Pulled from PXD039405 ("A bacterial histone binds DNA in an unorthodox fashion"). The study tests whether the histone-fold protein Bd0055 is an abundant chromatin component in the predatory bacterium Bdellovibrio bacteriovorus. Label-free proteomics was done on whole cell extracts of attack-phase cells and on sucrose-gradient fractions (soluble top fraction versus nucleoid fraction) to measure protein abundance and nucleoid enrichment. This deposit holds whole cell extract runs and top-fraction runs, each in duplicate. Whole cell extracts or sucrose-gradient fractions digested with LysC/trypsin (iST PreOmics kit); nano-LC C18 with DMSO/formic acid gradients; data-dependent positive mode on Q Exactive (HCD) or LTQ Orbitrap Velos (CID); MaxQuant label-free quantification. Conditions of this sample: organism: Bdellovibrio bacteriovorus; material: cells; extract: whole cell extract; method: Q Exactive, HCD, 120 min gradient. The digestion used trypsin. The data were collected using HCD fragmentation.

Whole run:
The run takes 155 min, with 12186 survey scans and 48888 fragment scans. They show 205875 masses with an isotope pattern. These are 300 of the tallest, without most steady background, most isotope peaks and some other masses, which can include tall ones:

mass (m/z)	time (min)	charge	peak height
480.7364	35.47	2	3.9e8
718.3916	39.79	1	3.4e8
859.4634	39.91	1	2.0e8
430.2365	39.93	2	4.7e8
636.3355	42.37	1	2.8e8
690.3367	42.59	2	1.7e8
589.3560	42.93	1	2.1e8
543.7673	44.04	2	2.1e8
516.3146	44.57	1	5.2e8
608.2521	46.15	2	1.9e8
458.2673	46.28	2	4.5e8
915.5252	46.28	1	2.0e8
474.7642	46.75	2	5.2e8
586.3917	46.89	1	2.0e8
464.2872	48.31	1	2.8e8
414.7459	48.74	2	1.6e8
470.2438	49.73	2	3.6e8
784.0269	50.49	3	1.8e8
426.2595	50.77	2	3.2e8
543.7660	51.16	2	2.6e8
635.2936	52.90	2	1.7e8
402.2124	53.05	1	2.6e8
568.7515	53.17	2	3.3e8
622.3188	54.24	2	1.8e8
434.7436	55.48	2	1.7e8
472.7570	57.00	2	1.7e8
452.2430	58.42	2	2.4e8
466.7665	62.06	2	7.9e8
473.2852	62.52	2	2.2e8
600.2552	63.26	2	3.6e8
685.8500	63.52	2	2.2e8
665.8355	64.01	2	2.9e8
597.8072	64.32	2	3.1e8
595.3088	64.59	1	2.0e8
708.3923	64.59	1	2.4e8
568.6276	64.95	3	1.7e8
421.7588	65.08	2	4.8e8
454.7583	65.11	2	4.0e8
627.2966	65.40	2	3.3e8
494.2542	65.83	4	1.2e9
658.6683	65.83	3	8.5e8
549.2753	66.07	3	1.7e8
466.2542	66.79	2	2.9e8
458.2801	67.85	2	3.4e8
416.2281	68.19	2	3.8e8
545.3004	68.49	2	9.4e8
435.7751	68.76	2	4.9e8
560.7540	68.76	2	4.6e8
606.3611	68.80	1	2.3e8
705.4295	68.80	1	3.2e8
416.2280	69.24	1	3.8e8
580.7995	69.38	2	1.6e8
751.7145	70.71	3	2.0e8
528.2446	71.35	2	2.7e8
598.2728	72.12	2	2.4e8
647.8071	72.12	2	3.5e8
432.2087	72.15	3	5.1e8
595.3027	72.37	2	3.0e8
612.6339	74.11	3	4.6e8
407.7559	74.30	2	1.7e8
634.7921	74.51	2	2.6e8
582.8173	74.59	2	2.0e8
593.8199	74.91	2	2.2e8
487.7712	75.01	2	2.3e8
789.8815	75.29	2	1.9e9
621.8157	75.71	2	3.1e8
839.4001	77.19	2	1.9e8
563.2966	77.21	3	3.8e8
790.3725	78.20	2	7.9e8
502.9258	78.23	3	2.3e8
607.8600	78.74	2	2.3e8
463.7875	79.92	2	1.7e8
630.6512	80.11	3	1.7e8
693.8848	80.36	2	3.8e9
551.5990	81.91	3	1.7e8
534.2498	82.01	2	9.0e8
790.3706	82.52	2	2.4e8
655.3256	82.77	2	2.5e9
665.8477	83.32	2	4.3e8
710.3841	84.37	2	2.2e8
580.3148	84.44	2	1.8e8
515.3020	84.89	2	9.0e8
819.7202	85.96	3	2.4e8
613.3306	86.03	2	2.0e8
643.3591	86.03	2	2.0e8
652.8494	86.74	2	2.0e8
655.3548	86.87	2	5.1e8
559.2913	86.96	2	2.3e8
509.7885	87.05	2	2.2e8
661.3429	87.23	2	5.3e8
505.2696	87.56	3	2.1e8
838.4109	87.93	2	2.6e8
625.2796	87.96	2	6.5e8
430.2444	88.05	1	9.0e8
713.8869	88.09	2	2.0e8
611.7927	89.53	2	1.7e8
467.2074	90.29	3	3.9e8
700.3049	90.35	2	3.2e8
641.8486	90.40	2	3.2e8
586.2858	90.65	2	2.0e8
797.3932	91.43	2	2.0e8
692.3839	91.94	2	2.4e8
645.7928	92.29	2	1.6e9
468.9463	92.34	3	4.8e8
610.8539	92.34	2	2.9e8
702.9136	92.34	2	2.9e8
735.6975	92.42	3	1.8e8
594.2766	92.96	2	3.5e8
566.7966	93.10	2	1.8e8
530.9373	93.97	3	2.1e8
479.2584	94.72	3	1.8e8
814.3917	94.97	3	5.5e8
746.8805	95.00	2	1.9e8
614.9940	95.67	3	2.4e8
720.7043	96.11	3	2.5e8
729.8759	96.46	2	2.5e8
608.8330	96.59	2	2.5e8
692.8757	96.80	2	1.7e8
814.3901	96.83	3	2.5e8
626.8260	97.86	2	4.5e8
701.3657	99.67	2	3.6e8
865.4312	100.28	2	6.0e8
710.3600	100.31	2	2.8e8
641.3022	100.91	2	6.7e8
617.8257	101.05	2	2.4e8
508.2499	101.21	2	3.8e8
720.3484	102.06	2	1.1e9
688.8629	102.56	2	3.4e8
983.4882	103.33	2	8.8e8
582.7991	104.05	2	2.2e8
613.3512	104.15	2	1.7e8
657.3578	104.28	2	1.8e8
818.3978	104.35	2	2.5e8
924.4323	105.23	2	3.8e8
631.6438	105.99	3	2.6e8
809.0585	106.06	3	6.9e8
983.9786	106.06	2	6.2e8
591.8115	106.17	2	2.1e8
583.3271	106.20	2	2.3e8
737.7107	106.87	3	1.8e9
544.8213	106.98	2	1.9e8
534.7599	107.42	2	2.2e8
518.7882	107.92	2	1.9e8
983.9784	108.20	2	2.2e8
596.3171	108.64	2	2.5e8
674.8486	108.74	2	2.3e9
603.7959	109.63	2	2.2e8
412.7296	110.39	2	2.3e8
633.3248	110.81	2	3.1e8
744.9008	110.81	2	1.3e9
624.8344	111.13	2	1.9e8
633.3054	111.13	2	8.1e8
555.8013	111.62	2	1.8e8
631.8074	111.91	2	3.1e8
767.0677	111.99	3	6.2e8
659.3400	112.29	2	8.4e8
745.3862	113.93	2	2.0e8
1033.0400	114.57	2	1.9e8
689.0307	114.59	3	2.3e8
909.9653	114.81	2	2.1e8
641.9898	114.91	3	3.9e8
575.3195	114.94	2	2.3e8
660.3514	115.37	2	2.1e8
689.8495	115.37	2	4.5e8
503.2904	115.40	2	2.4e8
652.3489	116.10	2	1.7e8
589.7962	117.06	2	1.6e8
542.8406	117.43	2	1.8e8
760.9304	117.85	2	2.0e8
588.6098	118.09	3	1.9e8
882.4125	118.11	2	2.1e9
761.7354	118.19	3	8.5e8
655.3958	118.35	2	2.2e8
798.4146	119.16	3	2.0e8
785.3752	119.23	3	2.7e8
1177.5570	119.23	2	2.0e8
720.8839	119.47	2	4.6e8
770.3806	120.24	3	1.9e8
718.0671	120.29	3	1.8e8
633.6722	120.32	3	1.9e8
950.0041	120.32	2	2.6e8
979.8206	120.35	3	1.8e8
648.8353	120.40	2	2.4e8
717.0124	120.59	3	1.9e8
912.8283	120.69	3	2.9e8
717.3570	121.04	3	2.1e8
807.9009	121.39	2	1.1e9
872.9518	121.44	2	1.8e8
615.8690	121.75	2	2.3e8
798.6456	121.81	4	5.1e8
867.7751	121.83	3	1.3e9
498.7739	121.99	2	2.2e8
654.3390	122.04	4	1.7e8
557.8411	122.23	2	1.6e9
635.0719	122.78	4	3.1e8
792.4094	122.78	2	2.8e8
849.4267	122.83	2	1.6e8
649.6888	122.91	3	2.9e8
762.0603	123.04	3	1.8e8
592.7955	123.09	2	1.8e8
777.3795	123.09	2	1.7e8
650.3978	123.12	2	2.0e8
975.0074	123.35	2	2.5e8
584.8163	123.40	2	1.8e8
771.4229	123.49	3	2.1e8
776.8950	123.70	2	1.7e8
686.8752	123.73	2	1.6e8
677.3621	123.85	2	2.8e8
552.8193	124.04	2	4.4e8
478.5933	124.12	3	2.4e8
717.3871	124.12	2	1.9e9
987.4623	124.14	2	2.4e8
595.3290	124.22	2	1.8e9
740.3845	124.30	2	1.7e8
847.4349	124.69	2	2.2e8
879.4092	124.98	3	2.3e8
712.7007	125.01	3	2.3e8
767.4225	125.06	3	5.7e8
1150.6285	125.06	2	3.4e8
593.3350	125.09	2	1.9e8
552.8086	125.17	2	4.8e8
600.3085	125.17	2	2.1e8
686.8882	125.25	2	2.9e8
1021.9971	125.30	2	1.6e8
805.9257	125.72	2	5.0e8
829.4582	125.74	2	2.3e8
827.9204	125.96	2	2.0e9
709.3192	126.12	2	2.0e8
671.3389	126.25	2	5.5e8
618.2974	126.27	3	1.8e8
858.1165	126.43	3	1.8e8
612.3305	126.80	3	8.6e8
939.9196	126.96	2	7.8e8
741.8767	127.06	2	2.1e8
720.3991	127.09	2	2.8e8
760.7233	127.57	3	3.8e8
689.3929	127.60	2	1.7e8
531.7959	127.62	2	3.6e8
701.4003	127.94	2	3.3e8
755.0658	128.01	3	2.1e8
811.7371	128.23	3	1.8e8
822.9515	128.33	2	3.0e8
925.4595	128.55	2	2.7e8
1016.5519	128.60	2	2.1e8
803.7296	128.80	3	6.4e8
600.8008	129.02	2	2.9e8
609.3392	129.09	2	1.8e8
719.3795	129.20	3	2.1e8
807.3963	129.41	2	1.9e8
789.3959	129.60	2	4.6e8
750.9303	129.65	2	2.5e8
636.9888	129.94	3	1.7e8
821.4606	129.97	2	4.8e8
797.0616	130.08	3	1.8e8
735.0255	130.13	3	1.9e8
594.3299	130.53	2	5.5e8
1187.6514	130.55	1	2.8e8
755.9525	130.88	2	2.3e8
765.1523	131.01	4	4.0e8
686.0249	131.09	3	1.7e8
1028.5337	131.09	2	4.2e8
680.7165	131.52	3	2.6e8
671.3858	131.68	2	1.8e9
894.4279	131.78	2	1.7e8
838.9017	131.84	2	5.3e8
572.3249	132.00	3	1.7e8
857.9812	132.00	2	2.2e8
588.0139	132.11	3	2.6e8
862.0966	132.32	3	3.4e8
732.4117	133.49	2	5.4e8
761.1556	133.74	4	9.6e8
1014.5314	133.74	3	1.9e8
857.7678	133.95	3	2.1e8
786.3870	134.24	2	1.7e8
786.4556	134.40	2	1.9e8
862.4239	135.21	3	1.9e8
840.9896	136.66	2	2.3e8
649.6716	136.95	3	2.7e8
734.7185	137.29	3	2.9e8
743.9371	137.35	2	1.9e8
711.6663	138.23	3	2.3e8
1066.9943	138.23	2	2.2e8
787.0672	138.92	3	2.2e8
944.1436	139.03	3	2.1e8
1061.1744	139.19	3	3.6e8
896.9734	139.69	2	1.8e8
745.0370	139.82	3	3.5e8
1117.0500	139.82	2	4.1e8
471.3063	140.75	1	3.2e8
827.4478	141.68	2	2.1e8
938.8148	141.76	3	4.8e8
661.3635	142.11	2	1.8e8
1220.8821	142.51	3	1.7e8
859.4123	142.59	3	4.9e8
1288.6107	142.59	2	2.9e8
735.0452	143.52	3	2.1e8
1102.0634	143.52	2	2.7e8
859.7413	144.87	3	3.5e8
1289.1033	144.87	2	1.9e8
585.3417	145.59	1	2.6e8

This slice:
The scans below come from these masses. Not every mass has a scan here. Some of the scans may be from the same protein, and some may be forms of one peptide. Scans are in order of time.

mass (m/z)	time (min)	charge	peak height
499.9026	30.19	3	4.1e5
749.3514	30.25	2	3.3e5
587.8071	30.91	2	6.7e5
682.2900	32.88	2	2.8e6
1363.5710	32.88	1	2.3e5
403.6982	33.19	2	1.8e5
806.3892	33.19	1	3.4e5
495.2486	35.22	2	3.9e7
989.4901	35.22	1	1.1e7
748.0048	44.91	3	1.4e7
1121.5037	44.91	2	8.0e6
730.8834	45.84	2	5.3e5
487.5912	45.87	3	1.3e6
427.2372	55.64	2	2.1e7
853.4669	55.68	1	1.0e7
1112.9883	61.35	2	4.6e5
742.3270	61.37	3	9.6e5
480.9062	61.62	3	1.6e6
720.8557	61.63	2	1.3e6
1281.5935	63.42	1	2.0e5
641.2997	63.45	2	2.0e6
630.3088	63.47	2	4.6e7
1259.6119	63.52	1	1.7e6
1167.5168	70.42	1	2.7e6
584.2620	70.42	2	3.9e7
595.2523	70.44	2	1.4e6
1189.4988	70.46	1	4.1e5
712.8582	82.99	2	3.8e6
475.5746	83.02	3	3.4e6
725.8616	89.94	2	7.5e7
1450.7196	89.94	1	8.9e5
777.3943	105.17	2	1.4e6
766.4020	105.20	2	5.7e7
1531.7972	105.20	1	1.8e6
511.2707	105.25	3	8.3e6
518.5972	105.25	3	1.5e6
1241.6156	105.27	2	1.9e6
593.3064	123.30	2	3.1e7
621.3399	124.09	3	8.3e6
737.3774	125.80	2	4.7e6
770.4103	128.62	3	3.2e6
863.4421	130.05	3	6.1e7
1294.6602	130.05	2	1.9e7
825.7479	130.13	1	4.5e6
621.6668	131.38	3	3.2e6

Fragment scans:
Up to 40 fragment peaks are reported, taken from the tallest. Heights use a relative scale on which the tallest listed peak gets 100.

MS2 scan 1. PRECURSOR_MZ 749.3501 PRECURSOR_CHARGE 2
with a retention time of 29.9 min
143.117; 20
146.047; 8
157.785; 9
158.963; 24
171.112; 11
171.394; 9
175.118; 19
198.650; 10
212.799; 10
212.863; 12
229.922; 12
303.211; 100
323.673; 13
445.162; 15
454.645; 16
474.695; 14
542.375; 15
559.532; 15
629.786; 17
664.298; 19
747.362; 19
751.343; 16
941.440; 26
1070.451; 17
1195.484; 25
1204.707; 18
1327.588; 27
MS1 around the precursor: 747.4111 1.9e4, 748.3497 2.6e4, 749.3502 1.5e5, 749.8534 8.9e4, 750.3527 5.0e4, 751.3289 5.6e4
Leading candidate: AVADAEGHAEEDKR
Confidence: fairly high, 90%
Could also be: none found
Protein: Chaperone protein DnaK (dnaK, Q6MNF8)
Identified fragments: 175.118 y1; 303.211 y2; 747.362 y6; 941.440 y8; 1327.588 y12; 664.298 y12^2+; 171.112 b2; 751.343 b8; 1195.484 b12; 143.117 a2

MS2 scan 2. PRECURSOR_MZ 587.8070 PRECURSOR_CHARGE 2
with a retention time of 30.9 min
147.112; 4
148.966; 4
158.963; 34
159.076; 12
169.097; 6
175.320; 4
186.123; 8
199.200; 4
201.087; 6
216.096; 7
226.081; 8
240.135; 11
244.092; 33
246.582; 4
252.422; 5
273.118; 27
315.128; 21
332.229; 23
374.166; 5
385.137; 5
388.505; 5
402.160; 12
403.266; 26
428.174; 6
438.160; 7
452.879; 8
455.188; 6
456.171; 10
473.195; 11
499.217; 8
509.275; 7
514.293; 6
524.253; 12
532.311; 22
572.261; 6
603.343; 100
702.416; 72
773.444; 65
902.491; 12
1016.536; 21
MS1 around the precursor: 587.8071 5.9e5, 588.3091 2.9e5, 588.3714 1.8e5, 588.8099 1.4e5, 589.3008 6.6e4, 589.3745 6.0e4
Leading candidate: SANEAVAEAK[Carbamidomethyl]K
Confidence: fairly high, 85%
Could also be: none found
Protein: Chaperone protein DnaK (dnaK, Q6MNF8)
Identified fragments: 147.112 y1; 332.229 y2; 403.266 y3; 532.311 y4; 603.343 y5; 702.416 y6; 773.444 y7; 902.491 y8; 1016.536 y9; 159.076 b2; 273.118 b3; 402.160 b4; 473.195 b5; 572.261 b6; 514.293 y4-H2O; 385.137 b4-NH3; 455.188 b5-H2O; 456.171 b5-NH3; 374.166 a4; 201.087 internal EA; 216.096 internal NE-CO; 226.081 internal NE-H2O; 244.092 internal NE; 315.128 internal ANE

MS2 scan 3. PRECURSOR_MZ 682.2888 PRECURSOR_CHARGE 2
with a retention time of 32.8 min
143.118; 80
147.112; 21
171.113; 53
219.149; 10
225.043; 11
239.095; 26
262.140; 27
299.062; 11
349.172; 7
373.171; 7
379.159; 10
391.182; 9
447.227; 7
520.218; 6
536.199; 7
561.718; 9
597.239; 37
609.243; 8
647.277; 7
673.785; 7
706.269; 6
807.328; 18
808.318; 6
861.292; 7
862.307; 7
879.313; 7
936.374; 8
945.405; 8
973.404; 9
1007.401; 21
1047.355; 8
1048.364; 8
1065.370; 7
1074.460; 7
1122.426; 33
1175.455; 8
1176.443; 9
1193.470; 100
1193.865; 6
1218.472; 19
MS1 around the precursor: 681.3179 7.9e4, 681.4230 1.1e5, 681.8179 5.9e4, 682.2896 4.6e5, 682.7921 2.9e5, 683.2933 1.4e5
Relative to scan 1, this peptide measures about 134.12 Da lighter. The peaks in common include scan 1's b2. Moved by the same mass, divided by the ion's charge: that scan's y8 to 807.328 (y7 here), y12 to 1193.470 (y11 here), y12^2+ to 597.239 (y11^2+ here).
Leading candidate: AVADAEGHAEEDK plus a sodium ion in place of a proton (+21.982 Da), site not determined
Confidence: fairly high, 90%
Could also be: none found
Protein: Chaperone protein DnaK (dnaK, Q6MNF8)
Identified fragments: 147.112 y1; 262.140 y2; 391.182 y3; 807.328 y7; 936.374 y8; 1007.401 y9; 1122.426 y10; 561.718 y10^2+; 1193.470 y11; 597.239 y11^2+; 171.113 b2; 973.404 b10; 609.243 b12^2+; 373.171 y3-H2O; 1175.455 y11-H2O; 1176.443 y11-NH3; 143.118 a2; 945.405 a10; 673.785 prec-NH3^2+

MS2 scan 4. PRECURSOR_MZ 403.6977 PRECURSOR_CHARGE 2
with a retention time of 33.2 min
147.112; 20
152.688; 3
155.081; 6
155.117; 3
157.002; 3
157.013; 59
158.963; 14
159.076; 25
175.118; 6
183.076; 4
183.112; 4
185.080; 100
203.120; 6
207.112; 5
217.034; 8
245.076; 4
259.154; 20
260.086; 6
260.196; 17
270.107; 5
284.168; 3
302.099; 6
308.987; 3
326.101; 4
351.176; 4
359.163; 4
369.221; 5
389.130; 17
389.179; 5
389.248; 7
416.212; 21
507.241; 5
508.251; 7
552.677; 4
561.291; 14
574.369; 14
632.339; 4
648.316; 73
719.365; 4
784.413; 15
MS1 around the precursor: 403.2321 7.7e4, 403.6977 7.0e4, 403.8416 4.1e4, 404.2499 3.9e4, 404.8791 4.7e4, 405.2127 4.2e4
Leading candidate: SASGDELK
Confidence: high, 98%
Could also be: none found
Protein: Chaperone protein DnaK (dnaK, Q6MNF8)
Identified fragments: 147.112 y1; 260.196 y2; 561.291 y5; 648.316 y6; 719.365 y7; 159.076 b2; 351.176 y7-H2O^2+; 260.086 internal SGD; 302.099 internal GDE; 389.130 internal SGDE

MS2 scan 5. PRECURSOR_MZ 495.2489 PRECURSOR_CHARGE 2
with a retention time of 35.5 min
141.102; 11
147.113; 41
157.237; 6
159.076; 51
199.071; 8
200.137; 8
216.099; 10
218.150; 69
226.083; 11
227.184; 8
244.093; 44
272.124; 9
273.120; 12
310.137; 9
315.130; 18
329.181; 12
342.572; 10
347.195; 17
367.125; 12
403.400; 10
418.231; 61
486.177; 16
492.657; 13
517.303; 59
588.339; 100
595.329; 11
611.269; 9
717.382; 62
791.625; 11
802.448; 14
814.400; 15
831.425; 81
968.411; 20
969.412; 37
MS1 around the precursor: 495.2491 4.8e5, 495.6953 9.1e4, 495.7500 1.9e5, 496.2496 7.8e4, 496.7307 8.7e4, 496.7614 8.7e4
Against scan 2, the neutral mass is about 185.12 Da lighter. Shared peaks include that scan's b2, b3 and y1. Shifted by that mass: scan 2's y3 to 218.150 (y2 here), y4 to 347.195 (y3 here), y5 to 418.231 (y4 here), y6 to 517.303 (y5 here), y7 to 588.339 (y6 here).
Leading candidate: SANEAVAEAK
Confidence: high, 99%
Could also be: none found
Protein: Chaperone protein DnaK (dnaK, Q6MNF8)
Identified fragments: 147.113 y1; 218.150 y2; 347.195 y3; 418.231 y4; 517.303 y5; 588.339 y6; 717.382 y7; 831.425 y8; 159.076 b2; 273.120 b3; 329.181 y3-H2O; 814.400 y8-NH3; 216.099 internal NE-CO; 226.083 internal NE-H2O; 244.093 internal NE; 272.124 internal AEA; 315.130 internal ANE

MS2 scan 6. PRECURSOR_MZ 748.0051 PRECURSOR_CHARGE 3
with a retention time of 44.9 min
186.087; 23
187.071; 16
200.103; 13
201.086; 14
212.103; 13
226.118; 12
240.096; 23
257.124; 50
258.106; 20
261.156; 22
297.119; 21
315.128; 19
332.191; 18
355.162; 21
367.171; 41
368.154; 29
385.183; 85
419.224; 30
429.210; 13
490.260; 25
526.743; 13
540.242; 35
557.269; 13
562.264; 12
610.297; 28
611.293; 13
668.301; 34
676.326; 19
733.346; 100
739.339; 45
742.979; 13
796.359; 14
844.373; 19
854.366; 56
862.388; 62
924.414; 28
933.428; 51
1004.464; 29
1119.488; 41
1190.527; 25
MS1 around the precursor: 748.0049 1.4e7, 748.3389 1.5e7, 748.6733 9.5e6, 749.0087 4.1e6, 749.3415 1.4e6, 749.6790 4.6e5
Leading candidate: QGAQPGAEGQQADAAEGGEASANK
Confidence: high, 98%
Could also be: none found
Protein: Chaperone protein DnaK (dnaK, Q6MNF8)
Identified fragments: 261.156 y2; 332.191 y3; 419.224 y4; 490.260 y5; 676.326 y7; 733.346 y8; 862.388 y9; 933.428 y10; 1004.464 y11; 1119.488 y12; 1190.527 y13; 186.087 b2; 257.124 b3; 385.183 b4; 610.297 b7; 739.339 b8; 796.359 b9; 924.414 b10; 844.373 y9-H2O; 240.096 b3-NH3; 368.154 b4-NH3; 187.071 internal EG; 200.103 internal AQ; 201.086 internal AE; 226.118 internal QP; 258.106 internal GAE; 297.119 internal EGQ-H2O; 315.128 internal EGQ; 355.162 internal PGAE; 540.242 internal PGAEGQ

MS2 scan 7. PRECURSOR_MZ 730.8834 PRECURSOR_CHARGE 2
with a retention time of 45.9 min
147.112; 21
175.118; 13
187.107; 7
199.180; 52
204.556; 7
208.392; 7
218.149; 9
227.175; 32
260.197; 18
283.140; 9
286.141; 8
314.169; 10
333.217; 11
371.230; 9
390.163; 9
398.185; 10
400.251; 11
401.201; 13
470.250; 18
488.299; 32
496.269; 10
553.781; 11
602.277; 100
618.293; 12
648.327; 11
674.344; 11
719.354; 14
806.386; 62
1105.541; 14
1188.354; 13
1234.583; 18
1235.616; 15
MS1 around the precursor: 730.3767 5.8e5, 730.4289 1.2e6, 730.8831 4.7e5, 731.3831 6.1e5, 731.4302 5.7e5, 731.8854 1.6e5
Compared with scan 4, this peptide measures about 654.37 Da heavier. The peaks in common include scan 4's y1, y2, y6 and y7.
Leading candidate: ILENK[Carbamidomethyl]SASGDELK
Confidence: medium, 75%
Could also be: none found
Protein: Chaperone protein DnaK (dnaK, Q6MNF8), if the peptide is right
Identified fragments: 147.112 y1; 260.197 y2; 648.327 y6; 719.354 y7; 806.386 y8; 1105.541 y10; 1234.583 y11; 674.344 y12^2+; 227.175 b2; 371.230 y3-H2O; 470.250 b9-H2O^2+; 199.180 a2

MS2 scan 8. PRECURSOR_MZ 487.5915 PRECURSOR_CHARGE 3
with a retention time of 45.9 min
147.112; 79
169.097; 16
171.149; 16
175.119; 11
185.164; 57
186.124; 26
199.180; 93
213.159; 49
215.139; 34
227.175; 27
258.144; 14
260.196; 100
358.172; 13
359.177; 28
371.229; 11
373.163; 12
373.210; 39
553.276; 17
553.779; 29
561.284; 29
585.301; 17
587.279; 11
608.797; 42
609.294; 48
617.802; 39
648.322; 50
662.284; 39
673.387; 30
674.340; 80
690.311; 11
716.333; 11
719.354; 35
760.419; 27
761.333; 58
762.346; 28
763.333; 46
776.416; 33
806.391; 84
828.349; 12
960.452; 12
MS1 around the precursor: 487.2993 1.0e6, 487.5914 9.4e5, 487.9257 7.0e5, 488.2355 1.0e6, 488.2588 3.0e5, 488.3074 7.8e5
Compared with scan 4, the neutral mass is about 654.37 Da heavier. Recurring here: scan 4's y1, y2, y5, y6 and y7.
Leading candidate: ILENK[Carbamidomethyl]SASGDELK
Confidence: medium, 75%
Could also be: none found
Protein: Chaperone protein DnaK (dnaK, Q6MNF8), if the peptide is right
Identified fragments: 147.112 y1; 260.196 y2; 561.284 y5; 648.322 y6; 719.354 y7; 806.391 y8; 553.276 y10^2+; 617.802 y11^2+; 674.340 y12^2+; 227.175 b2; 371.229 y3-H2O; 608.797 y11-H2O^2+; 199.180 a2; 609.294 y11-H2O^2+ 13C

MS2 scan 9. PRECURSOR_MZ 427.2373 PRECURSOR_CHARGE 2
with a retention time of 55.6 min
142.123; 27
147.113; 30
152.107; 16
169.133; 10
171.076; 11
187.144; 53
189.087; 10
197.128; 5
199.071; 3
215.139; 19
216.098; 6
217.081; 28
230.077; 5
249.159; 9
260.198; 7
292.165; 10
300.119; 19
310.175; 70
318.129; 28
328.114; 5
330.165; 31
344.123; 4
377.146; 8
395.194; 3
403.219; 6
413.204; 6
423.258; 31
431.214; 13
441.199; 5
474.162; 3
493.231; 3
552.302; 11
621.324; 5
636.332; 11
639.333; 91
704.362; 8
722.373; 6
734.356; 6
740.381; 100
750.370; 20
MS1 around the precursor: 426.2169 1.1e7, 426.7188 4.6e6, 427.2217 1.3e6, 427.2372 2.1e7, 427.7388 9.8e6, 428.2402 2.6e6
Leading candidate: LTSELYK
Confidence: high, 99%
Could also be: none found
Protein: Chaperone protein DnaK (dnaK, Q6MNF8)
Identified fragments: 147.113 y1; 310.175 y2; 423.258 y3; 552.302 y4; 639.333 y5; 740.381 y6; 215.139 b2; 431.214 b4; 292.165 y2-H2O; 621.324 y5-H2O; 722.373 y6-H2O; 197.128 b2-H2O; 413.204 b4-H2O; 187.144 a2; 403.219 a4; 171.076 internal TS-H2O; 189.087 internal TS; 199.071 internal SE-H2O; 217.081 internal SE; 300.119 internal TSE-H2O; 318.129 internal TSE; 330.165 internal SEL; 493.231 internal SELY

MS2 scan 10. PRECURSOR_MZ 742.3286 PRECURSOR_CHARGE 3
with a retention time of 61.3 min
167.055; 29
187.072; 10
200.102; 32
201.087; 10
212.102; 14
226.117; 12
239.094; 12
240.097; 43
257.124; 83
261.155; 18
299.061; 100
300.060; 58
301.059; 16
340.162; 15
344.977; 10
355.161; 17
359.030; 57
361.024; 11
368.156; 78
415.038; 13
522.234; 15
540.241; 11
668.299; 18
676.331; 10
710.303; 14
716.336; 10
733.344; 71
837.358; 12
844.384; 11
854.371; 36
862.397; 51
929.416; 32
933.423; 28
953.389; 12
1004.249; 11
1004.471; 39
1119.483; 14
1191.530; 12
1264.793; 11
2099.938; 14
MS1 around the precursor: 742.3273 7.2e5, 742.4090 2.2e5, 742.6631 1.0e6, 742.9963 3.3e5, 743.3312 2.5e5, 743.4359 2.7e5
Compared with scan 6, this peptide measures about 17.03 Da lighter. Shared peaks include scan 6's y2, y7, y8, y9, y10, y11 and y12. Moved by the same mass: that scan's b3 to 240.097, b4 to 368.156.
Leading candidate: [Gln->pyro-Glu]-QGAQPGAEGQQADAAEGGEASANK
Confidence: fairly high, 90%
Could also be: none found
Protein: Chaperone protein DnaK (dnaK, Q6MNF8)
Identified fragments: 261.155 y2; 676.331 y7; 733.344 y8; 862.397 y9; 933.423 y10; 1004.471 y11; 1119.483 y12; 929.416 y20^2+; 240.097 b3; 368.156 b4; 522.234 b6; 844.384 y9-H2O; 212.102 a3; 340.162 a4; 226.117 internal PGA; 257.124 internal GAQ; 355.161 internal PGAE; 540.241 internal PGAEGQ

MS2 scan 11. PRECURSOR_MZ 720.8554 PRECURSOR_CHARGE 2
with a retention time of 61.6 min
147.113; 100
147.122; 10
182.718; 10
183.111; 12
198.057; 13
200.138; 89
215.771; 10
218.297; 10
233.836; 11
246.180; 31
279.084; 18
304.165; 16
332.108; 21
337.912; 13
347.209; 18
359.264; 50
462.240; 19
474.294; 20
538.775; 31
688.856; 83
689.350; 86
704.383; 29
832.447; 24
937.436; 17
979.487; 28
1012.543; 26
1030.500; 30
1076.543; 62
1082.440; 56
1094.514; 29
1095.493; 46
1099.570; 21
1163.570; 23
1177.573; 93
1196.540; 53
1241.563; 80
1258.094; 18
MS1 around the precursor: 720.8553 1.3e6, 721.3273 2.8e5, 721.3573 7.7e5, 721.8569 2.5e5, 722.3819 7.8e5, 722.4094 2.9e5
Leading candidate: AKFDQM[Oxidation]TEDLVK
Confidence: high, 99%
Could also be: none found
Protein: Chaperone protein DnaK (dnaK, Q6MNF8)
Identified fragments: 147.113 y1; 246.180 y2; 359.264 y3; 474.294 y4; 704.383 y6; 979.487 y8; 1094.514 y9; 1241.563 y10; 200.138 b2; 347.209 b3; 462.240 b4; 1082.440 b9; 1030.500 y9-CH4SO; 1177.573 y10-CH4SO; 183.111 b2-NH3; 688.856 prec-CH4SO^2+

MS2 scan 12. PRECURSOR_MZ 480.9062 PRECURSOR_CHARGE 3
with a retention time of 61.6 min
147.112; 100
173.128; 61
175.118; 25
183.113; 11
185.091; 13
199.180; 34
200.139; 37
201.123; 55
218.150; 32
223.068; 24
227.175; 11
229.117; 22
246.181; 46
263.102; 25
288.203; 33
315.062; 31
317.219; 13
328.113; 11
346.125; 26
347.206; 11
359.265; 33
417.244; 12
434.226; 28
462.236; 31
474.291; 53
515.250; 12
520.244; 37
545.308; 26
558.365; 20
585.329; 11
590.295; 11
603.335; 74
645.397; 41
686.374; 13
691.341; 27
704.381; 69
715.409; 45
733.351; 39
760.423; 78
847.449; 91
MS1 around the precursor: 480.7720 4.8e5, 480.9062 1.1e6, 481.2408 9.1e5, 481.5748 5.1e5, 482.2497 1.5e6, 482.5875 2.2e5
Same neutral mass as scan 11, at another charge and at about the same time. Shared peaks include scan 11's b2, b3, b4, y1, y2, y3, y4 and y6.
Leading candidate: AKFDQM[Oxidation]TEDLVK
Confidence: high, 99%
Could also be: none found
Protein: Chaperone protein DnaK (dnaK, Q6MNF8)
Identified fragments: 147.112 y1; 246.181 y2; 359.265 y3; 474.291 y4; 603.335 y5; 704.381 y6; 200.139 b2; 347.206 b3; 462.236 b4; 590.295 b5; 585.329 y5-H2O; 686.374 y6-H2O; 183.113 b2-NH3; 328.113 internal TED-H2O; 346.125 internal TED

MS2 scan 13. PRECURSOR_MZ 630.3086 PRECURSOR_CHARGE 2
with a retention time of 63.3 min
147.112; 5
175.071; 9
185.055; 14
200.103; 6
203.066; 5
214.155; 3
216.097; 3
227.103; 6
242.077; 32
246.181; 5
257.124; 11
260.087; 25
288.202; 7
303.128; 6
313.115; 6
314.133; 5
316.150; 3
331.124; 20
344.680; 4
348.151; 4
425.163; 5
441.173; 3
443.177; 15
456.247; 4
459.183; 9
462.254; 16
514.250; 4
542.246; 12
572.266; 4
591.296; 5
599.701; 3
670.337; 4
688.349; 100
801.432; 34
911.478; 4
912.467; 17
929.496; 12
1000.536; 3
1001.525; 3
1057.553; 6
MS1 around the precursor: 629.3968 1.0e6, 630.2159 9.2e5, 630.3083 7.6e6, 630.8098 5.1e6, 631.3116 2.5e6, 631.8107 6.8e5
Leading candidate: DSGAQLPESEVK
Confidence: high, 99%
Could also be: none found
Protein: Chaperone protein DnaK (dnaK, Q6MNF8)
Identified fragments: 147.112 y1; 246.181 y2; 462.254 y4; 591.296 y5; 688.349 y6; 344.680 y6^2+; 801.432 y7; 929.496 y8; 1000.536 y9; 1057.553 y10; 203.066 b2; 260.087 b3; 331.124 b4; 459.183 b5; 572.266 b6; 670.337 y6-H2O; 911.478 y8-H2O; 912.467 y8-NH3; 456.247 y8-H2O^2+; 185.055 b2-H2O; 242.077 b3-H2O; 313.115 b4-H2O; 441.173 b5-H2O; 175.071 a2; 303.128 a4; 200.103 internal AQ; 216.097 internal SGA; 227.103 internal PE; 257.124 internal GAQ; 314.133 internal PES; 316.150 internal SEV; 443.177 internal PESE; 542.246 internal PESEV

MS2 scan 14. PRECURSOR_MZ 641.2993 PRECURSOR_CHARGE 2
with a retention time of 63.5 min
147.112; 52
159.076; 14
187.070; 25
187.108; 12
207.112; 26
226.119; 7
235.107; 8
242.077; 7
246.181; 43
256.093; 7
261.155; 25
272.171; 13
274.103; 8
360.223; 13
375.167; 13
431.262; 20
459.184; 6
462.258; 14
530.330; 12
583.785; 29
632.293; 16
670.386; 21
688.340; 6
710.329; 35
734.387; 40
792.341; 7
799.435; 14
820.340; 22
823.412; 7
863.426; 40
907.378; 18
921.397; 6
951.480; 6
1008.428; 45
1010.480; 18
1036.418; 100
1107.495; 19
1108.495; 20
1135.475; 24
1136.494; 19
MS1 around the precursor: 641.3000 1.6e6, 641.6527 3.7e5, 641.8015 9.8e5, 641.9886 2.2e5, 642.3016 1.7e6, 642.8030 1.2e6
Relative to scan 13, the neutral mass is about 21.98 Da heavier. Recurring here: that scan's b5, y1, y2 and y4. Shifted by that mass: scan 13's y6 to 710.329, y7 to 823.412, y8 to 951.480.
Leading candidate: DSGAQLPESEVK, carrying a sodium ion in place of a proton (+21.982 Da) at an undetermined site
Confidence: fairly high, 90%
Could also be: none found
Protein: Chaperone protein DnaK (dnaK, Q6MNF8)
Identified fragments: 147.112 y1; 246.181 y2; 462.258 y4; 710.329 y6; 823.412 y7; 951.480 y8; 583.785 y11^2+; 459.184 b5; 820.340 b8; 907.378 b9; 1036.418 b10; 1135.475 b11; 242.077 b3-H2O; 1008.428 a10; 1107.495 a11; 632.293 prec-H2O^2+; 1108.495 a11 13C

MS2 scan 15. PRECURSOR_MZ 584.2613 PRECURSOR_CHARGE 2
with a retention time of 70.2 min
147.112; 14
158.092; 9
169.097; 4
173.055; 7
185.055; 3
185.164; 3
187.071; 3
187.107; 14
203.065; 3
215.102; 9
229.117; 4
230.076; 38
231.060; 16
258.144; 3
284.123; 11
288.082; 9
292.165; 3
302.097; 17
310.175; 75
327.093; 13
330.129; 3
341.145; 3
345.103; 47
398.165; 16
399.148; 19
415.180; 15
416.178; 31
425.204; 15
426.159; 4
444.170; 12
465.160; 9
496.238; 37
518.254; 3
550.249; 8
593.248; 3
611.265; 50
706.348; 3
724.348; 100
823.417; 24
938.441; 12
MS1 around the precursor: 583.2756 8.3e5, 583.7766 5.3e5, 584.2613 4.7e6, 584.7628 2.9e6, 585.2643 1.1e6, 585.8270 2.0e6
Leading candidate: GGDDVIDADYK
Confidence: high, 99%
Could also be: none found
Protein: Chaperone protein DnaK (dnaK, Q6MNF8)
Identified fragments: 147.112 y1; 310.175 y2; 425.204 y3; 496.238 y4; 611.265 y5; 724.348 y6; 823.417 y7; 938.441 y8; 230.076 b3; 345.103 b4; 444.170 b5; 292.165 y2-H2O; 593.248 y5-H2O; 327.093 b4-H2O; 426.159 b5-H2O; 416.178 a5; 173.055 internal GD; 187.071 internal DA; 187.107 internal DV-CO; 203.065 internal DD-CO; 215.102 internal DV; 229.117 internal ID; 231.060 internal DD; 288.082 internal GDD; 302.097 internal DAD; 330.129 internal DDV; 415.180 internal IDAD; 465.160 internal DADY

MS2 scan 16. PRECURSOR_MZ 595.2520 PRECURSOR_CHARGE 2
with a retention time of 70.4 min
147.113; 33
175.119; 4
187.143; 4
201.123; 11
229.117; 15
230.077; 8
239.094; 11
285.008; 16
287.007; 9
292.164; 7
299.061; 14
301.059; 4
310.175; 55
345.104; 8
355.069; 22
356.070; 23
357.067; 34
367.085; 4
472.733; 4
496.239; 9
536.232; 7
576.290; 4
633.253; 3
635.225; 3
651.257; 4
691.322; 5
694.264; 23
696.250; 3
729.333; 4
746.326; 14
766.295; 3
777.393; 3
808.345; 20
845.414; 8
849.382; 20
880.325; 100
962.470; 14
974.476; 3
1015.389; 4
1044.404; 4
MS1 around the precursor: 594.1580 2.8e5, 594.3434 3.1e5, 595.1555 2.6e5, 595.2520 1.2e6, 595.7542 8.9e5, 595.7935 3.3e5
Compared with scan 15, the neutral mass is about 21.98 Da heavier. Recurring here: scan 15's b3, b4, y1, y2 and y4. Shifted by that mass: that scan's y5 to 633.253, y6 to 746.326.
Leading candidate: GGDDVIDADYK with a sodium ion in place of a proton (+21.982 Da); the site is not settled
Confidence: fairly high, 90%
Could also be: none found
Protein: Chaperone protein DnaK (dnaK, Q6MNF8)
Identified fragments: 147.113 y1; 310.175 y2; 496.239 y4; 633.253 y5; 746.326 y6; 230.077 b3; 345.104 b4; 694.264 b7; 880.325 b9; 292.164 y2-H2O

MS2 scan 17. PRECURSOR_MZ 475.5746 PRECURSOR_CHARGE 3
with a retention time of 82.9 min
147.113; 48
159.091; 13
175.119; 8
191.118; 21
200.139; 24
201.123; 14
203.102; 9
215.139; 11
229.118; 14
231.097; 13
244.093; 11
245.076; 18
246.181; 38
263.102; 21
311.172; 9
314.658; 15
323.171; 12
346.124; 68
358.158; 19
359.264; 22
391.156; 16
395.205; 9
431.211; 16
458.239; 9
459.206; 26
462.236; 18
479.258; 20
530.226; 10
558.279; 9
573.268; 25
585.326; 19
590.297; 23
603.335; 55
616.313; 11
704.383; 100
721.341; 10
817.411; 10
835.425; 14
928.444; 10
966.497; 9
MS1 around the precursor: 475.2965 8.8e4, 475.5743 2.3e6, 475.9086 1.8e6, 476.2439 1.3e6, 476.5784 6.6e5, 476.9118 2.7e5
Relative to scan 11, this peptide measures about 15.99 Da lighter. Shared peaks include that scan's b2, b4, y1, y2, y3 and y6.
Leading candidate: AKFDQMTEDLVK
Confidence: high, 99%
Could also be: none found
Protein: Chaperone protein DnaK (dnaK, Q6MNF8)
Identified fragments: 147.113 y1; 246.181 y2; 359.264 y3; 603.335 y5; 704.383 y6; 835.425 y7; 200.139 b2; 462.236 b4; 590.297 b5; 721.341 b6; 585.326 y5-H2O; 817.411 y7-H2O; 573.268 b5-NH3; 201.123 internal DL-CO; 203.102 internal TE-CO; 229.118 internal DL; 231.097 internal TE; 244.093 internal DQ; 245.076 internal ED; 263.102 internal FD; 346.124 internal TED; 358.158 internal EDL; 459.206 internal TEDL

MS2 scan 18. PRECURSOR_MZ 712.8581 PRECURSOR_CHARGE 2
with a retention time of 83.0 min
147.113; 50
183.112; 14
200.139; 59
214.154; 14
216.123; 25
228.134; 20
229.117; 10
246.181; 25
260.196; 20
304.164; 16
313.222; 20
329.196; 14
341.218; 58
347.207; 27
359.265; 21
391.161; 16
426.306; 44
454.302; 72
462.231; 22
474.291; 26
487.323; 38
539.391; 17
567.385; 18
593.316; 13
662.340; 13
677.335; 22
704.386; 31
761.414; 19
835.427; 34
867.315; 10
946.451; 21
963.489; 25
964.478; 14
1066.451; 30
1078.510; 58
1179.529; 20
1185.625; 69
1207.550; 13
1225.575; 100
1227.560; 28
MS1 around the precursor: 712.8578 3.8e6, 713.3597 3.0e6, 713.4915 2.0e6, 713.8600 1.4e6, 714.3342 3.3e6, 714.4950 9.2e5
Same neutral mass as scan 17, at another charge and at about the same time. Recurring here: that scan's b2, b4, y1, y2, y3, y6 and y7.
Leading candidate: AKFDQMTEDLVK
Confidence: high, 99%
Could also be: none found
Protein: Chaperone protein DnaK (dnaK, Q6MNF8)
Identified fragments: 147.113 y1; 246.181 y2; 359.265 y3; 474.291 y4; 704.386 y6; 835.427 y7; 963.489 y8; 1078.510 y9; 1225.575 y10; 677.335 y11^2+; 200.139 b2; 347.207 b3; 462.231 b4; 1066.451 b9; 1179.529 b10; 946.451 y8-NH3; 183.112 b2-NH3; 329.196 b3-H2O; 229.117 internal DL; 391.161 internal FDQ

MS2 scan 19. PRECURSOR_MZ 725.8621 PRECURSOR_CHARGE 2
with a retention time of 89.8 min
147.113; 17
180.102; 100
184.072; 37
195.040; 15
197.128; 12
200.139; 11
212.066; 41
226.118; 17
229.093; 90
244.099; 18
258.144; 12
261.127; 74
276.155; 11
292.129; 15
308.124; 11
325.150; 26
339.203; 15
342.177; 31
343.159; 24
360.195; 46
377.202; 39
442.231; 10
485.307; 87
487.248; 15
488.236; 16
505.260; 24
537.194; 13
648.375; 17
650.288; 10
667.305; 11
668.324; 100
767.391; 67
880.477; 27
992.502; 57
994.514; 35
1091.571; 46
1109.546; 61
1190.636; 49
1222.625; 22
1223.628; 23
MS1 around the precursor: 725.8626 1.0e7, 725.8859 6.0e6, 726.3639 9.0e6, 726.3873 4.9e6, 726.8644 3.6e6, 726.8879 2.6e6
Leading candidate: NNLDNLVYQTEK
Confidence: high, 99%
Could also be: none found
Protein: Chaperone protein DnaK (dnaK, Q6MNF8)
Identified fragments: 147.113 y1; 276.155 y2; 377.202 y3; 505.260 y4; 668.324 y5; 767.391 y6; 880.477 y7; 994.514 y8; 1109.546 y9; 1222.625 y10; 229.093 b2; 342.177 b3; 258.144 y2-H2O; 487.248 y4-H2O; 488.236 y4-NH3; 212.066 b2-NH3; 325.150 b3-NH3; 667.305 b6-NH3; 292.129 internal YQ; 343.159 internal NLD; 442.231 internal DNLV; 1223.628 y10 13C
Probably co-isolated: LM[Oxidation]VVSEQYPQLK, charge 2, m/z 725.89; its peaks: 261.127 b2; 360.195 b3; 485.307 y4; 648.375 y5; 992.502 y8; 1091.571 y9; 1190.636 y10

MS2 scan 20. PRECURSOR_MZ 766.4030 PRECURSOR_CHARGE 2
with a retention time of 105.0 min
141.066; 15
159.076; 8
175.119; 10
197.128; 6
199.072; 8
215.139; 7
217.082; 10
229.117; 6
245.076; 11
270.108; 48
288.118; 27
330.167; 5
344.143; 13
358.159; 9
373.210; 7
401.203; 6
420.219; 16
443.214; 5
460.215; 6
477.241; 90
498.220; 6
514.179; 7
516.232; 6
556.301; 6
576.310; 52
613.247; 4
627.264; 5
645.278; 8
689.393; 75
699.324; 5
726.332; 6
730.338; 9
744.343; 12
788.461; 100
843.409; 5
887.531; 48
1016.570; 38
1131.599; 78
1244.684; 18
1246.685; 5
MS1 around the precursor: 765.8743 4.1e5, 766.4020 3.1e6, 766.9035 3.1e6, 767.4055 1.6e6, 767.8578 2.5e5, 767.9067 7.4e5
Leading candidate: ASEIDEVVLVGGSTR
Confidence: high, 99%
Could also be: none found
Protein: Chaperone protein DnaK (dnaK, Q6MNF8)
Identified fragments: 175.119 y1; 420.219 y4; 477.241 y5; 576.310 y6; 689.393 y7; 788.461 y8; 887.531 y9; 1016.570 y10; 1131.599 y11; 1244.684 y12; 159.076 b2; 288.118 b3; 401.203 b4; 516.232 b5; 645.278 b6; 744.343 b7; 843.409 b8; 460.215 y5-NH3; 141.066 b2-H2O; 270.108 b3-H2O; 498.220 b5-H2O; 627.264 b6-H2O; 726.332 b7-H2O; 373.210 a4; 199.072 internal SE-H2O; 217.082 internal SE; 229.117 internal ID; 245.076 internal DE; 330.167 internal SEI; 344.143 internal DEV; 358.159 internal EID; 443.214 internal DEVV

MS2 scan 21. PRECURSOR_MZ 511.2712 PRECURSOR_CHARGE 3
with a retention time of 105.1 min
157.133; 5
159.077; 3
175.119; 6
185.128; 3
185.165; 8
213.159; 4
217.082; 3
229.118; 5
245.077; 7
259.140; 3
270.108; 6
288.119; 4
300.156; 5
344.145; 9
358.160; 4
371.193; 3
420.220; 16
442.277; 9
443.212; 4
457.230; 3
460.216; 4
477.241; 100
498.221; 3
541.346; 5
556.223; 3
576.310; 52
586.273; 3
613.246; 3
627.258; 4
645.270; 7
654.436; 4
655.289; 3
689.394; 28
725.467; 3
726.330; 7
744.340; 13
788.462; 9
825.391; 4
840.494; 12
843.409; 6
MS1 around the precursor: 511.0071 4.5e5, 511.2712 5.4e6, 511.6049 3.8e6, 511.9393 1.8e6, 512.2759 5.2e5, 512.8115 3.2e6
The same neutral mass as scan 20, in a different charge state and at about the same time. The peaks in common include scan 20's b7, b8, y1, y4, y5, y6, y7 and y8.
Leading candidate: ASEIDEVVLVGGSTR
Confidence: high, 99%
Could also be: none found
Protein: Chaperone protein DnaK (dnaK, Q6MNF8)
Identified fragments: 175.119 y1; 420.220 y4; 477.241 y5; 576.310 y6; 689.394 y7; 788.462 y8; 159.077 b2; 288.119 b3; 645.270 b6; 744.340 b7; 843.409 b8; 259.140 y2-NH3; 460.216 y5-NH3; 270.108 b3-H2O; 498.221 b5-H2O; 627.258 b6-H2O; 726.330 b7-H2O; 825.391 b8-H2O; 185.165 internal VL-CO; 213.159 internal VL; 217.082 internal SE; 229.118 internal ID; 245.077 internal DE; 344.145 internal DEV; 358.160 internal EID; 443.212 internal DEVV; 457.230 internal IDEV

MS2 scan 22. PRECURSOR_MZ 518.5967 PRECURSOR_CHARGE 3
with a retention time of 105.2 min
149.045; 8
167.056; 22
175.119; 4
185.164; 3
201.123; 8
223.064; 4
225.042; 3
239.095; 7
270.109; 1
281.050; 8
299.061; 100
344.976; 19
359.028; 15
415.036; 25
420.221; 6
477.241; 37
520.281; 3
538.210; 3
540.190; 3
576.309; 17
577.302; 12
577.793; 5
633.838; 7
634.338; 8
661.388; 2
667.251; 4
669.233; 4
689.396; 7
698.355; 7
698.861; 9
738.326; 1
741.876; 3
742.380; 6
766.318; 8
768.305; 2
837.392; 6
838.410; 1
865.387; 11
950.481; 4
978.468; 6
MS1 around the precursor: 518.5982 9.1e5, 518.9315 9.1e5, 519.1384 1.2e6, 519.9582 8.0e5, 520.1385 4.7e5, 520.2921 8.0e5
Compared with scan 21, this peptide measures about 21.98 Da heavier. Shared peaks include scan 21's y1, y4, y5, y6 and y7. Shifted by that mass: that scan's b6 to 667.251, b7 to 766.318, b8 to 865.387.
Leading candidate: ASEIDEVVLVGGSTR with a sodium ion in place of a proton (+21.982 Da) (unlocalised)
Confidence: fairly high, 90%
Could also be: none found
Protein: Chaperone protein DnaK (dnaK, Q6MNF8)
Identified fragments: 175.119 y1; 420.221 y4; 477.241 y5; 576.309 y6; 689.396 y7; 577.302 y11^2+; 633.838 y12^2+; 698.355 y13^2+; 741.876 y14^2+; 538.210 b5; 667.251 b6; 766.318 b7; 865.387 b8; 978.468 b9; 270.109 b3-H2O; 738.326 a7; 837.392 a8; 950.481 a9; 634.338 y12^2+ 13C; 698.861 y13^2+ 13C

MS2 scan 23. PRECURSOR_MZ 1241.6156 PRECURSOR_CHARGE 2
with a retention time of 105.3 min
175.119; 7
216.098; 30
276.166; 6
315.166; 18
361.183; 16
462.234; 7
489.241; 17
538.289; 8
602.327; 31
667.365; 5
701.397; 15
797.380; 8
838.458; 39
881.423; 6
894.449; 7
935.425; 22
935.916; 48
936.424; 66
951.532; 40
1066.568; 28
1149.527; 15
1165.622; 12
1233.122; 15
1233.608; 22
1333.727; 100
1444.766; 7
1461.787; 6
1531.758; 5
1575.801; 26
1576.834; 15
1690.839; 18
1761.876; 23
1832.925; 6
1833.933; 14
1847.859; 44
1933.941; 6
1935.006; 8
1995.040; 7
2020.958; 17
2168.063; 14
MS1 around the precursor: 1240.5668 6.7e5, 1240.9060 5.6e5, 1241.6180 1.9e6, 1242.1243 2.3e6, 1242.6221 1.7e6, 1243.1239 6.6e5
Leading candidate: SQVFSTAADNQPAVDIHVLQGER
Confidence: high, 99%
Could also be: none found
Protein: Chaperone protein DnaK (dnaK, Q6MNF8)
Identified fragments: 175.119 y1; 361.183 y3; 489.241 y4; 602.327 y5; 701.397 y6; 838.458 y7; 951.532 y8; 1066.568 y9; 1165.622 y10; 1333.727 y12; 667.365 y12^2+; 1461.787 y13; 1575.801 y14; 1690.839 y15; 1761.876 y16; 1832.925 y17; 1933.941 y18; 2168.063 y20; 216.098 b2; 315.166 b3; 462.234 b4; 1149.527 b11; 1444.766 y13-NH3; 1233.122 prec-NH3^2+

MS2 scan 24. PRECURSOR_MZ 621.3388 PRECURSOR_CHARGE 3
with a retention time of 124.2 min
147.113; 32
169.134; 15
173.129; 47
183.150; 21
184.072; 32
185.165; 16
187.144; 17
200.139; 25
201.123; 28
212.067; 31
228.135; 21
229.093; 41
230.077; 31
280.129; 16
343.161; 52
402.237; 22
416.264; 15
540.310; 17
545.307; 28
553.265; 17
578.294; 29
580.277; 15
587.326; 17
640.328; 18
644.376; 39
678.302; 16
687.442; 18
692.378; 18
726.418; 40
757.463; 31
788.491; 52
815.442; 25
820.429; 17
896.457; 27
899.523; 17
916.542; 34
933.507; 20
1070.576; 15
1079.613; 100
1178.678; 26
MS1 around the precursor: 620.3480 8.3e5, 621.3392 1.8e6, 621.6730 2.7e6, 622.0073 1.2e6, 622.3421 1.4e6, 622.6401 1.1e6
Against scan 19, the neutral mass is about 411.28 Da heavier. Shared peaks include that scan's b2 and y1. Shifted by that mass: that scan's y2 to 687.442 (y5 here), y3 to 788.491 (y6 here), y4 to 916.542 (y7 here), y5 to 1079.613 (y8 here), y6 to 1178.678 (y9 here).
Leading candidate: NNLDNLVYQTEK[Carbamidomethyl]LIK
Confidence: medium, 70%
Could also be: none found
Protein: Chaperone protein DnaK (dnaK, Q6MNF8), if the peptide is right
Identified fragments: 147.113 y1; 187.144 y3^2+; 687.442 y5; 788.491 y6; 916.542 y7; 1079.613 y8; 540.310 y8^2+; 1178.678 y9; 229.093 b2; 899.523 y7-NH3; 212.067 b2-NH3; 343.161 internal NLD

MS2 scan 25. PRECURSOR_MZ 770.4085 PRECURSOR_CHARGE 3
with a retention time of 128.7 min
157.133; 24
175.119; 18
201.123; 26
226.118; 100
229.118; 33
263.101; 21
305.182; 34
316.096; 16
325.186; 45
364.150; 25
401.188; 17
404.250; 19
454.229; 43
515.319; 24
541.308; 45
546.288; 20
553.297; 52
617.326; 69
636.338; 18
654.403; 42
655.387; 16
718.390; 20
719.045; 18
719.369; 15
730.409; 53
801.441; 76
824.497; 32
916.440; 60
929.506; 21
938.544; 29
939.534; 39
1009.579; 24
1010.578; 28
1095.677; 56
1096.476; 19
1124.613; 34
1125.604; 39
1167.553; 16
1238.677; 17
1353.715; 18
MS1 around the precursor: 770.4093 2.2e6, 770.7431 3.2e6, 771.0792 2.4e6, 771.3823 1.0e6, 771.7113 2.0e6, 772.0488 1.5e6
Leading candidate: GVPQVEVTFDIDANGILHVSAK
Confidence: fairly high, 90%
Could also be: none found
Protein: Chaperone protein DnaK (dnaK, Q6MNF8)
Identified fragments: 305.182 y3; 404.250 y4; 541.308 y5; 654.403 y6; 824.497 y8; 938.544 y9; 1009.579 y10; 1124.613 y11; 201.123 y2-NH3; 325.186 internal VPQ; 364.150 internal TFD; 454.229 internal PQVE; 553.297 internal PQVEV; 1010.578 y10 13C

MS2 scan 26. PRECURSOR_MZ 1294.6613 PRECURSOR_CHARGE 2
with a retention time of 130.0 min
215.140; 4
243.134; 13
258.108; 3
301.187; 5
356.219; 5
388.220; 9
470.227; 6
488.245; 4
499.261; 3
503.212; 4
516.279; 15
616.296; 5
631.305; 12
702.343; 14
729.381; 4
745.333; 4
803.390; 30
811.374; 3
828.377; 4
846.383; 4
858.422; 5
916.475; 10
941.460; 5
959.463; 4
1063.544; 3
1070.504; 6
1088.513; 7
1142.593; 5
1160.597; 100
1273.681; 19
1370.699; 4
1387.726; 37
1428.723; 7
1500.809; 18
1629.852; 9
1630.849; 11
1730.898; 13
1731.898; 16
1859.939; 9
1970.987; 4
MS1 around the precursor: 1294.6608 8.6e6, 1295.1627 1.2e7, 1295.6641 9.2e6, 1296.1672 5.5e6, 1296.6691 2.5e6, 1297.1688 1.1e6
Leading candidate: IELSSAQETEINLPFITADQSGPK
Confidence: high, 99%
Could also be: none found
Protein: Chaperone protein DnaK (dnaK, Q6MNF8)
Identified fragments: 301.187 y3; 388.220 y4; 516.279 y5; 631.305 y6; 702.343 y7; 803.390 y8; 916.475 y9; 1063.544 y10; 1160.597 y11; 1273.681 y12; 1387.726 y13; 1500.809 y14; 1629.852 y15; 1730.898 y16; 1859.939 y17; 243.134 b2; 356.219 b3; 729.381 b7; 858.422 b8; 959.463 b9; 1088.513 b10; 1428.723 b13; 1142.593 y11-H2O; 1370.699 y13-NH3; 1970.987 y18-NH3; 941.460 b9-H2O; 1070.504 b10-H2O; 215.140 a2; 258.108 internal QE; 1630.849 y15 13C; 1731.898 y16 13C

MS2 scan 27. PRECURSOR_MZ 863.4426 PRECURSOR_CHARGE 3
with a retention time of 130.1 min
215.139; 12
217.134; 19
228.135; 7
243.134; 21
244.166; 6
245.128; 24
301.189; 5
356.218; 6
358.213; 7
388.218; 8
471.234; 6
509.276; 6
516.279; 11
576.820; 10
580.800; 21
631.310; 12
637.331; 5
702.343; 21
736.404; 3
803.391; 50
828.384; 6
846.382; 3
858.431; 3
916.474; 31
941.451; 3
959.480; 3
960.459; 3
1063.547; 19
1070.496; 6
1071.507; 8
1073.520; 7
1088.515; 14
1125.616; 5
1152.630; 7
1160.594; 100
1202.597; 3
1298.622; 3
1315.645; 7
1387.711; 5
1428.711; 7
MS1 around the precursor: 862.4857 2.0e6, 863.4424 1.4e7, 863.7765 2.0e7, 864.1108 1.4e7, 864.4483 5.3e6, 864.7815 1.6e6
Same neutral mass as scan 26, at another charge and at about the same time. Shared peaks include that scan's y5, y6, y7, y8, y9, y10, y11 and y13.
Leading candidate: IELSSAQETEINLPFITADQSGPK
Confidence: high, 99%
Could also be: none found
Protein: Chaperone protein DnaK (dnaK, Q6MNF8)
Identified fragments: 244.166 y2; 301.189 y3; 388.218 y4; 516.279 y5; 631.310 y6; 702.343 y7; 803.391 y8; 916.474 y9; 1063.547 y10; 1160.594 y11; 580.800 y11^2+; 1387.711 y13; 1073.520 y20^2+; 243.134 b2; 356.218 b3; 858.431 b8; 959.480 b9; 1088.515 b10; 1315.645 b12; 1428.711 b13; 941.451 b9-H2O; 1070.496 b10-H2O; 1298.622 b12-NH3; 215.139 a2; 217.134 internal PF-CO; 228.135 internal IN; 245.128 internal PF; 358.213 internal LPF; 1071.507 b10-H2O 13C

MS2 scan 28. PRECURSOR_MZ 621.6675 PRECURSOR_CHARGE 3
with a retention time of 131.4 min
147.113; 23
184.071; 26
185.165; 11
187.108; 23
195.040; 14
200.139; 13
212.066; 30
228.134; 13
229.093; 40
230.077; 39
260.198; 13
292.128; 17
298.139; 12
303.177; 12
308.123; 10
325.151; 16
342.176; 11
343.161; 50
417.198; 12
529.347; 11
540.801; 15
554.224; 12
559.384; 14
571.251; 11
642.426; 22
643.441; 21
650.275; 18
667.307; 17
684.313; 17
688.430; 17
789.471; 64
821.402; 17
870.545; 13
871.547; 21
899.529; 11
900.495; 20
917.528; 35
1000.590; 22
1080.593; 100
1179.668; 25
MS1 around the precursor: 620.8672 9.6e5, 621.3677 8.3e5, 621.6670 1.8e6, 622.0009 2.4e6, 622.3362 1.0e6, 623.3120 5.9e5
Against scan 19, the neutral mass is about 412.27 Da heavier. The peaks in common include scan 19's b2, b3 and y1. Shifted by that mass: that scan's y2 to 688.430 (y5 here), y3 to 789.471 (y6 here), y4 to 917.528 (y7 here), y5 to 1080.593 (y8 here), y6 to 1179.668 (y9 here).
Leading candidate: NNLDNLVYQTEK[Carboxymethyl]LIK
Confidence: medium, 70%
Could also be: none found
Protein: Chaperone protein DnaK (dnaK, Q6MNF8), if the peptide is right
Identified fragments: 147.113 y1; 260.198 y2; 559.384 y4; 688.430 y5; 789.471 y6; 917.528 y7; 1080.593 y8; 540.801 y8^2+; 1179.668 y9; 229.093 b2; 342.176 b3; 571.251 b5; 899.529 y7-H2O; 900.495 y7-NH3; 212.066 b2-NH3; 325.151 b3-NH3; 554.224 b5-NH3; 667.307 b6-NH3; 200.139 internal NL-CO; 228.134 internal NL; 230.077 internal DN; 292.128 internal YQ; 343.161 internal NLD; 417.198 internal TEK[Carboxymethyl]

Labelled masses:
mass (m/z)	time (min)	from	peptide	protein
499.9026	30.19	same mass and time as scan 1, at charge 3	AVADAEGHAEEDKR	dnaK
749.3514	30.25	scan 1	AVADAEGHAEEDKR	dnaK
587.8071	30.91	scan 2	SANEAVAEAK[Carbamidomethyl]K	dnaK
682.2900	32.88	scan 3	AVADAEGHAEEDK plus a sodium ion in place of a proton (+21.982 Da), site not determined	dnaK
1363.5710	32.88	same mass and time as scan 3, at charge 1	AVADAEGHAEEDK with a sodium ion in place of a proton (+21.982 Da); the site is not settled	dnaK
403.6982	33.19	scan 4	SASGDELK	dnaK
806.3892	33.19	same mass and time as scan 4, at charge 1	SASGDELK	dnaK
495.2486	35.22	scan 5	SANEAVAEAK	dnaK
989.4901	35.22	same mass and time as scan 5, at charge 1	SANEAVAEAK	dnaK
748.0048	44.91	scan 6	QGAQPGAEGQQADAAEGGEASANK	dnaK
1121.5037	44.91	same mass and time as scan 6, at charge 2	QGAQPGAEGQQADAAEGGEASANK	dnaK
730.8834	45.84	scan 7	ILENK[Carbamidomethyl]SASGDELK (uncertain)	dnaK, if the peptide is right
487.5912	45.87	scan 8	ILENK[Carbamidomethyl]SASGDELK (uncertain)	dnaK, if the peptide is right
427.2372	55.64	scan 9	LTSELYK	dnaK
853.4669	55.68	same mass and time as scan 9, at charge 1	LTSELYK	dnaK
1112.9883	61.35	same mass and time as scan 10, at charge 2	[Gln->pyro-Glu]-QGAQPGAEGQQADAAEGGEASANK	dnaK
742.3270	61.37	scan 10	[Gln->pyro-Glu]-QGAQPGAEGQQADAAEGGEASANK	dnaK
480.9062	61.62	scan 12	AKFDQM[Oxidation]TEDLVK	dnaK
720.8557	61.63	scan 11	AKFDQM[Oxidation]TEDLVK	dnaK
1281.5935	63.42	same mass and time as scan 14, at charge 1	DSGAQLPESEVK, carrying a sodium ion in place of a proton (+21.982 Da) at an undetermined site	dnaK
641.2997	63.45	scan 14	DSGAQLPESEVK with a sodium ion in place of a proton (+21.982 Da) (unlocalised)	dnaK
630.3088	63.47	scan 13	DSGAQLPESEVK	dnaK
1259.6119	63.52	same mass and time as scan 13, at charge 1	DSGAQLPESEVK	dnaK
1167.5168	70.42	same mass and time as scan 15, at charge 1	GGDDVIDADYK	dnaK
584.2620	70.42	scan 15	GGDDVIDADYK	dnaK
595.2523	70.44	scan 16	GGDDVIDADYK + a sodium ion in place of a proton (+21.982 Da) (site open)	dnaK
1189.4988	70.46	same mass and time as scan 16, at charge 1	GGDDVIDADYK with a sodium ion in place of a proton (+21.982 Da); the site is not settled	dnaK
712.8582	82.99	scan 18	AKFDQMTEDLVK	dnaK
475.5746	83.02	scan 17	AKFDQMTEDLVK	dnaK
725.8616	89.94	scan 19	NNLDNLVYQTEK	dnaK
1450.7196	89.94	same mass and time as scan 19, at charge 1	NNLDNLVYQTEK	dnaK
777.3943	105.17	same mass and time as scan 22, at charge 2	ASEIDEVVLVGGSTR and a sodium ion in place of a proton (+21.982 Da), position not fixed by the fragments	dnaK
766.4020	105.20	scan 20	ASEIDEVVLVGGSTR	dnaK
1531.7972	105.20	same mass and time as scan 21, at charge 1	ASEIDEVVLVGGSTR	dnaK
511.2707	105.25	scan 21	ASEIDEVVLVGGSTR	dnaK
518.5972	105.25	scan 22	ASEIDEVVLVGGSTR, carrying a sodium ion in place of a proton (+21.982 Da) at an undetermined site	dnaK
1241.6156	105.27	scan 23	SQVFSTAADNQPAVDIHVLQGER	dnaK
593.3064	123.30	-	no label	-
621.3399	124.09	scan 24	NNLDNLVYQTEK[Carbamidomethyl]LIK (uncertain)	dnaK, if the peptide is right
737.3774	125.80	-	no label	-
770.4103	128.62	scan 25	GVPQVEVTFDIDANGILHVSAK	dnaK
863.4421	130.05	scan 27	IELSSAQETEINLPFITADQSGPK	dnaK
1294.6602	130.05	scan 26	IELSSAQETEINLPFITADQSGPK	dnaK
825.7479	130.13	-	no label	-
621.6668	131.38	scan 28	NNLDNLVYQTEK[Carboxymethyl]LIK (uncertain)	dnaK, if the peptide is right

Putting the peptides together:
- Scans 1, 2, 3, 4, 5, 6, 9, 10, 11, 12, 13, 14, 15, 16, 17, 18, 19, 20, 21, 22, 23, 25, 26 and 27: 15 peptides of Chaperone protein DnaK (dnaK, Q6MNF8). These scans cover residues 263-286, 295-306, 323-337, 415-437, 460-481, 507-520, 529-540, 544-566, 572-579, 592-598 and 600-634 of its 637 residues. Scans 7, 8, 24 and 28 may belong here too.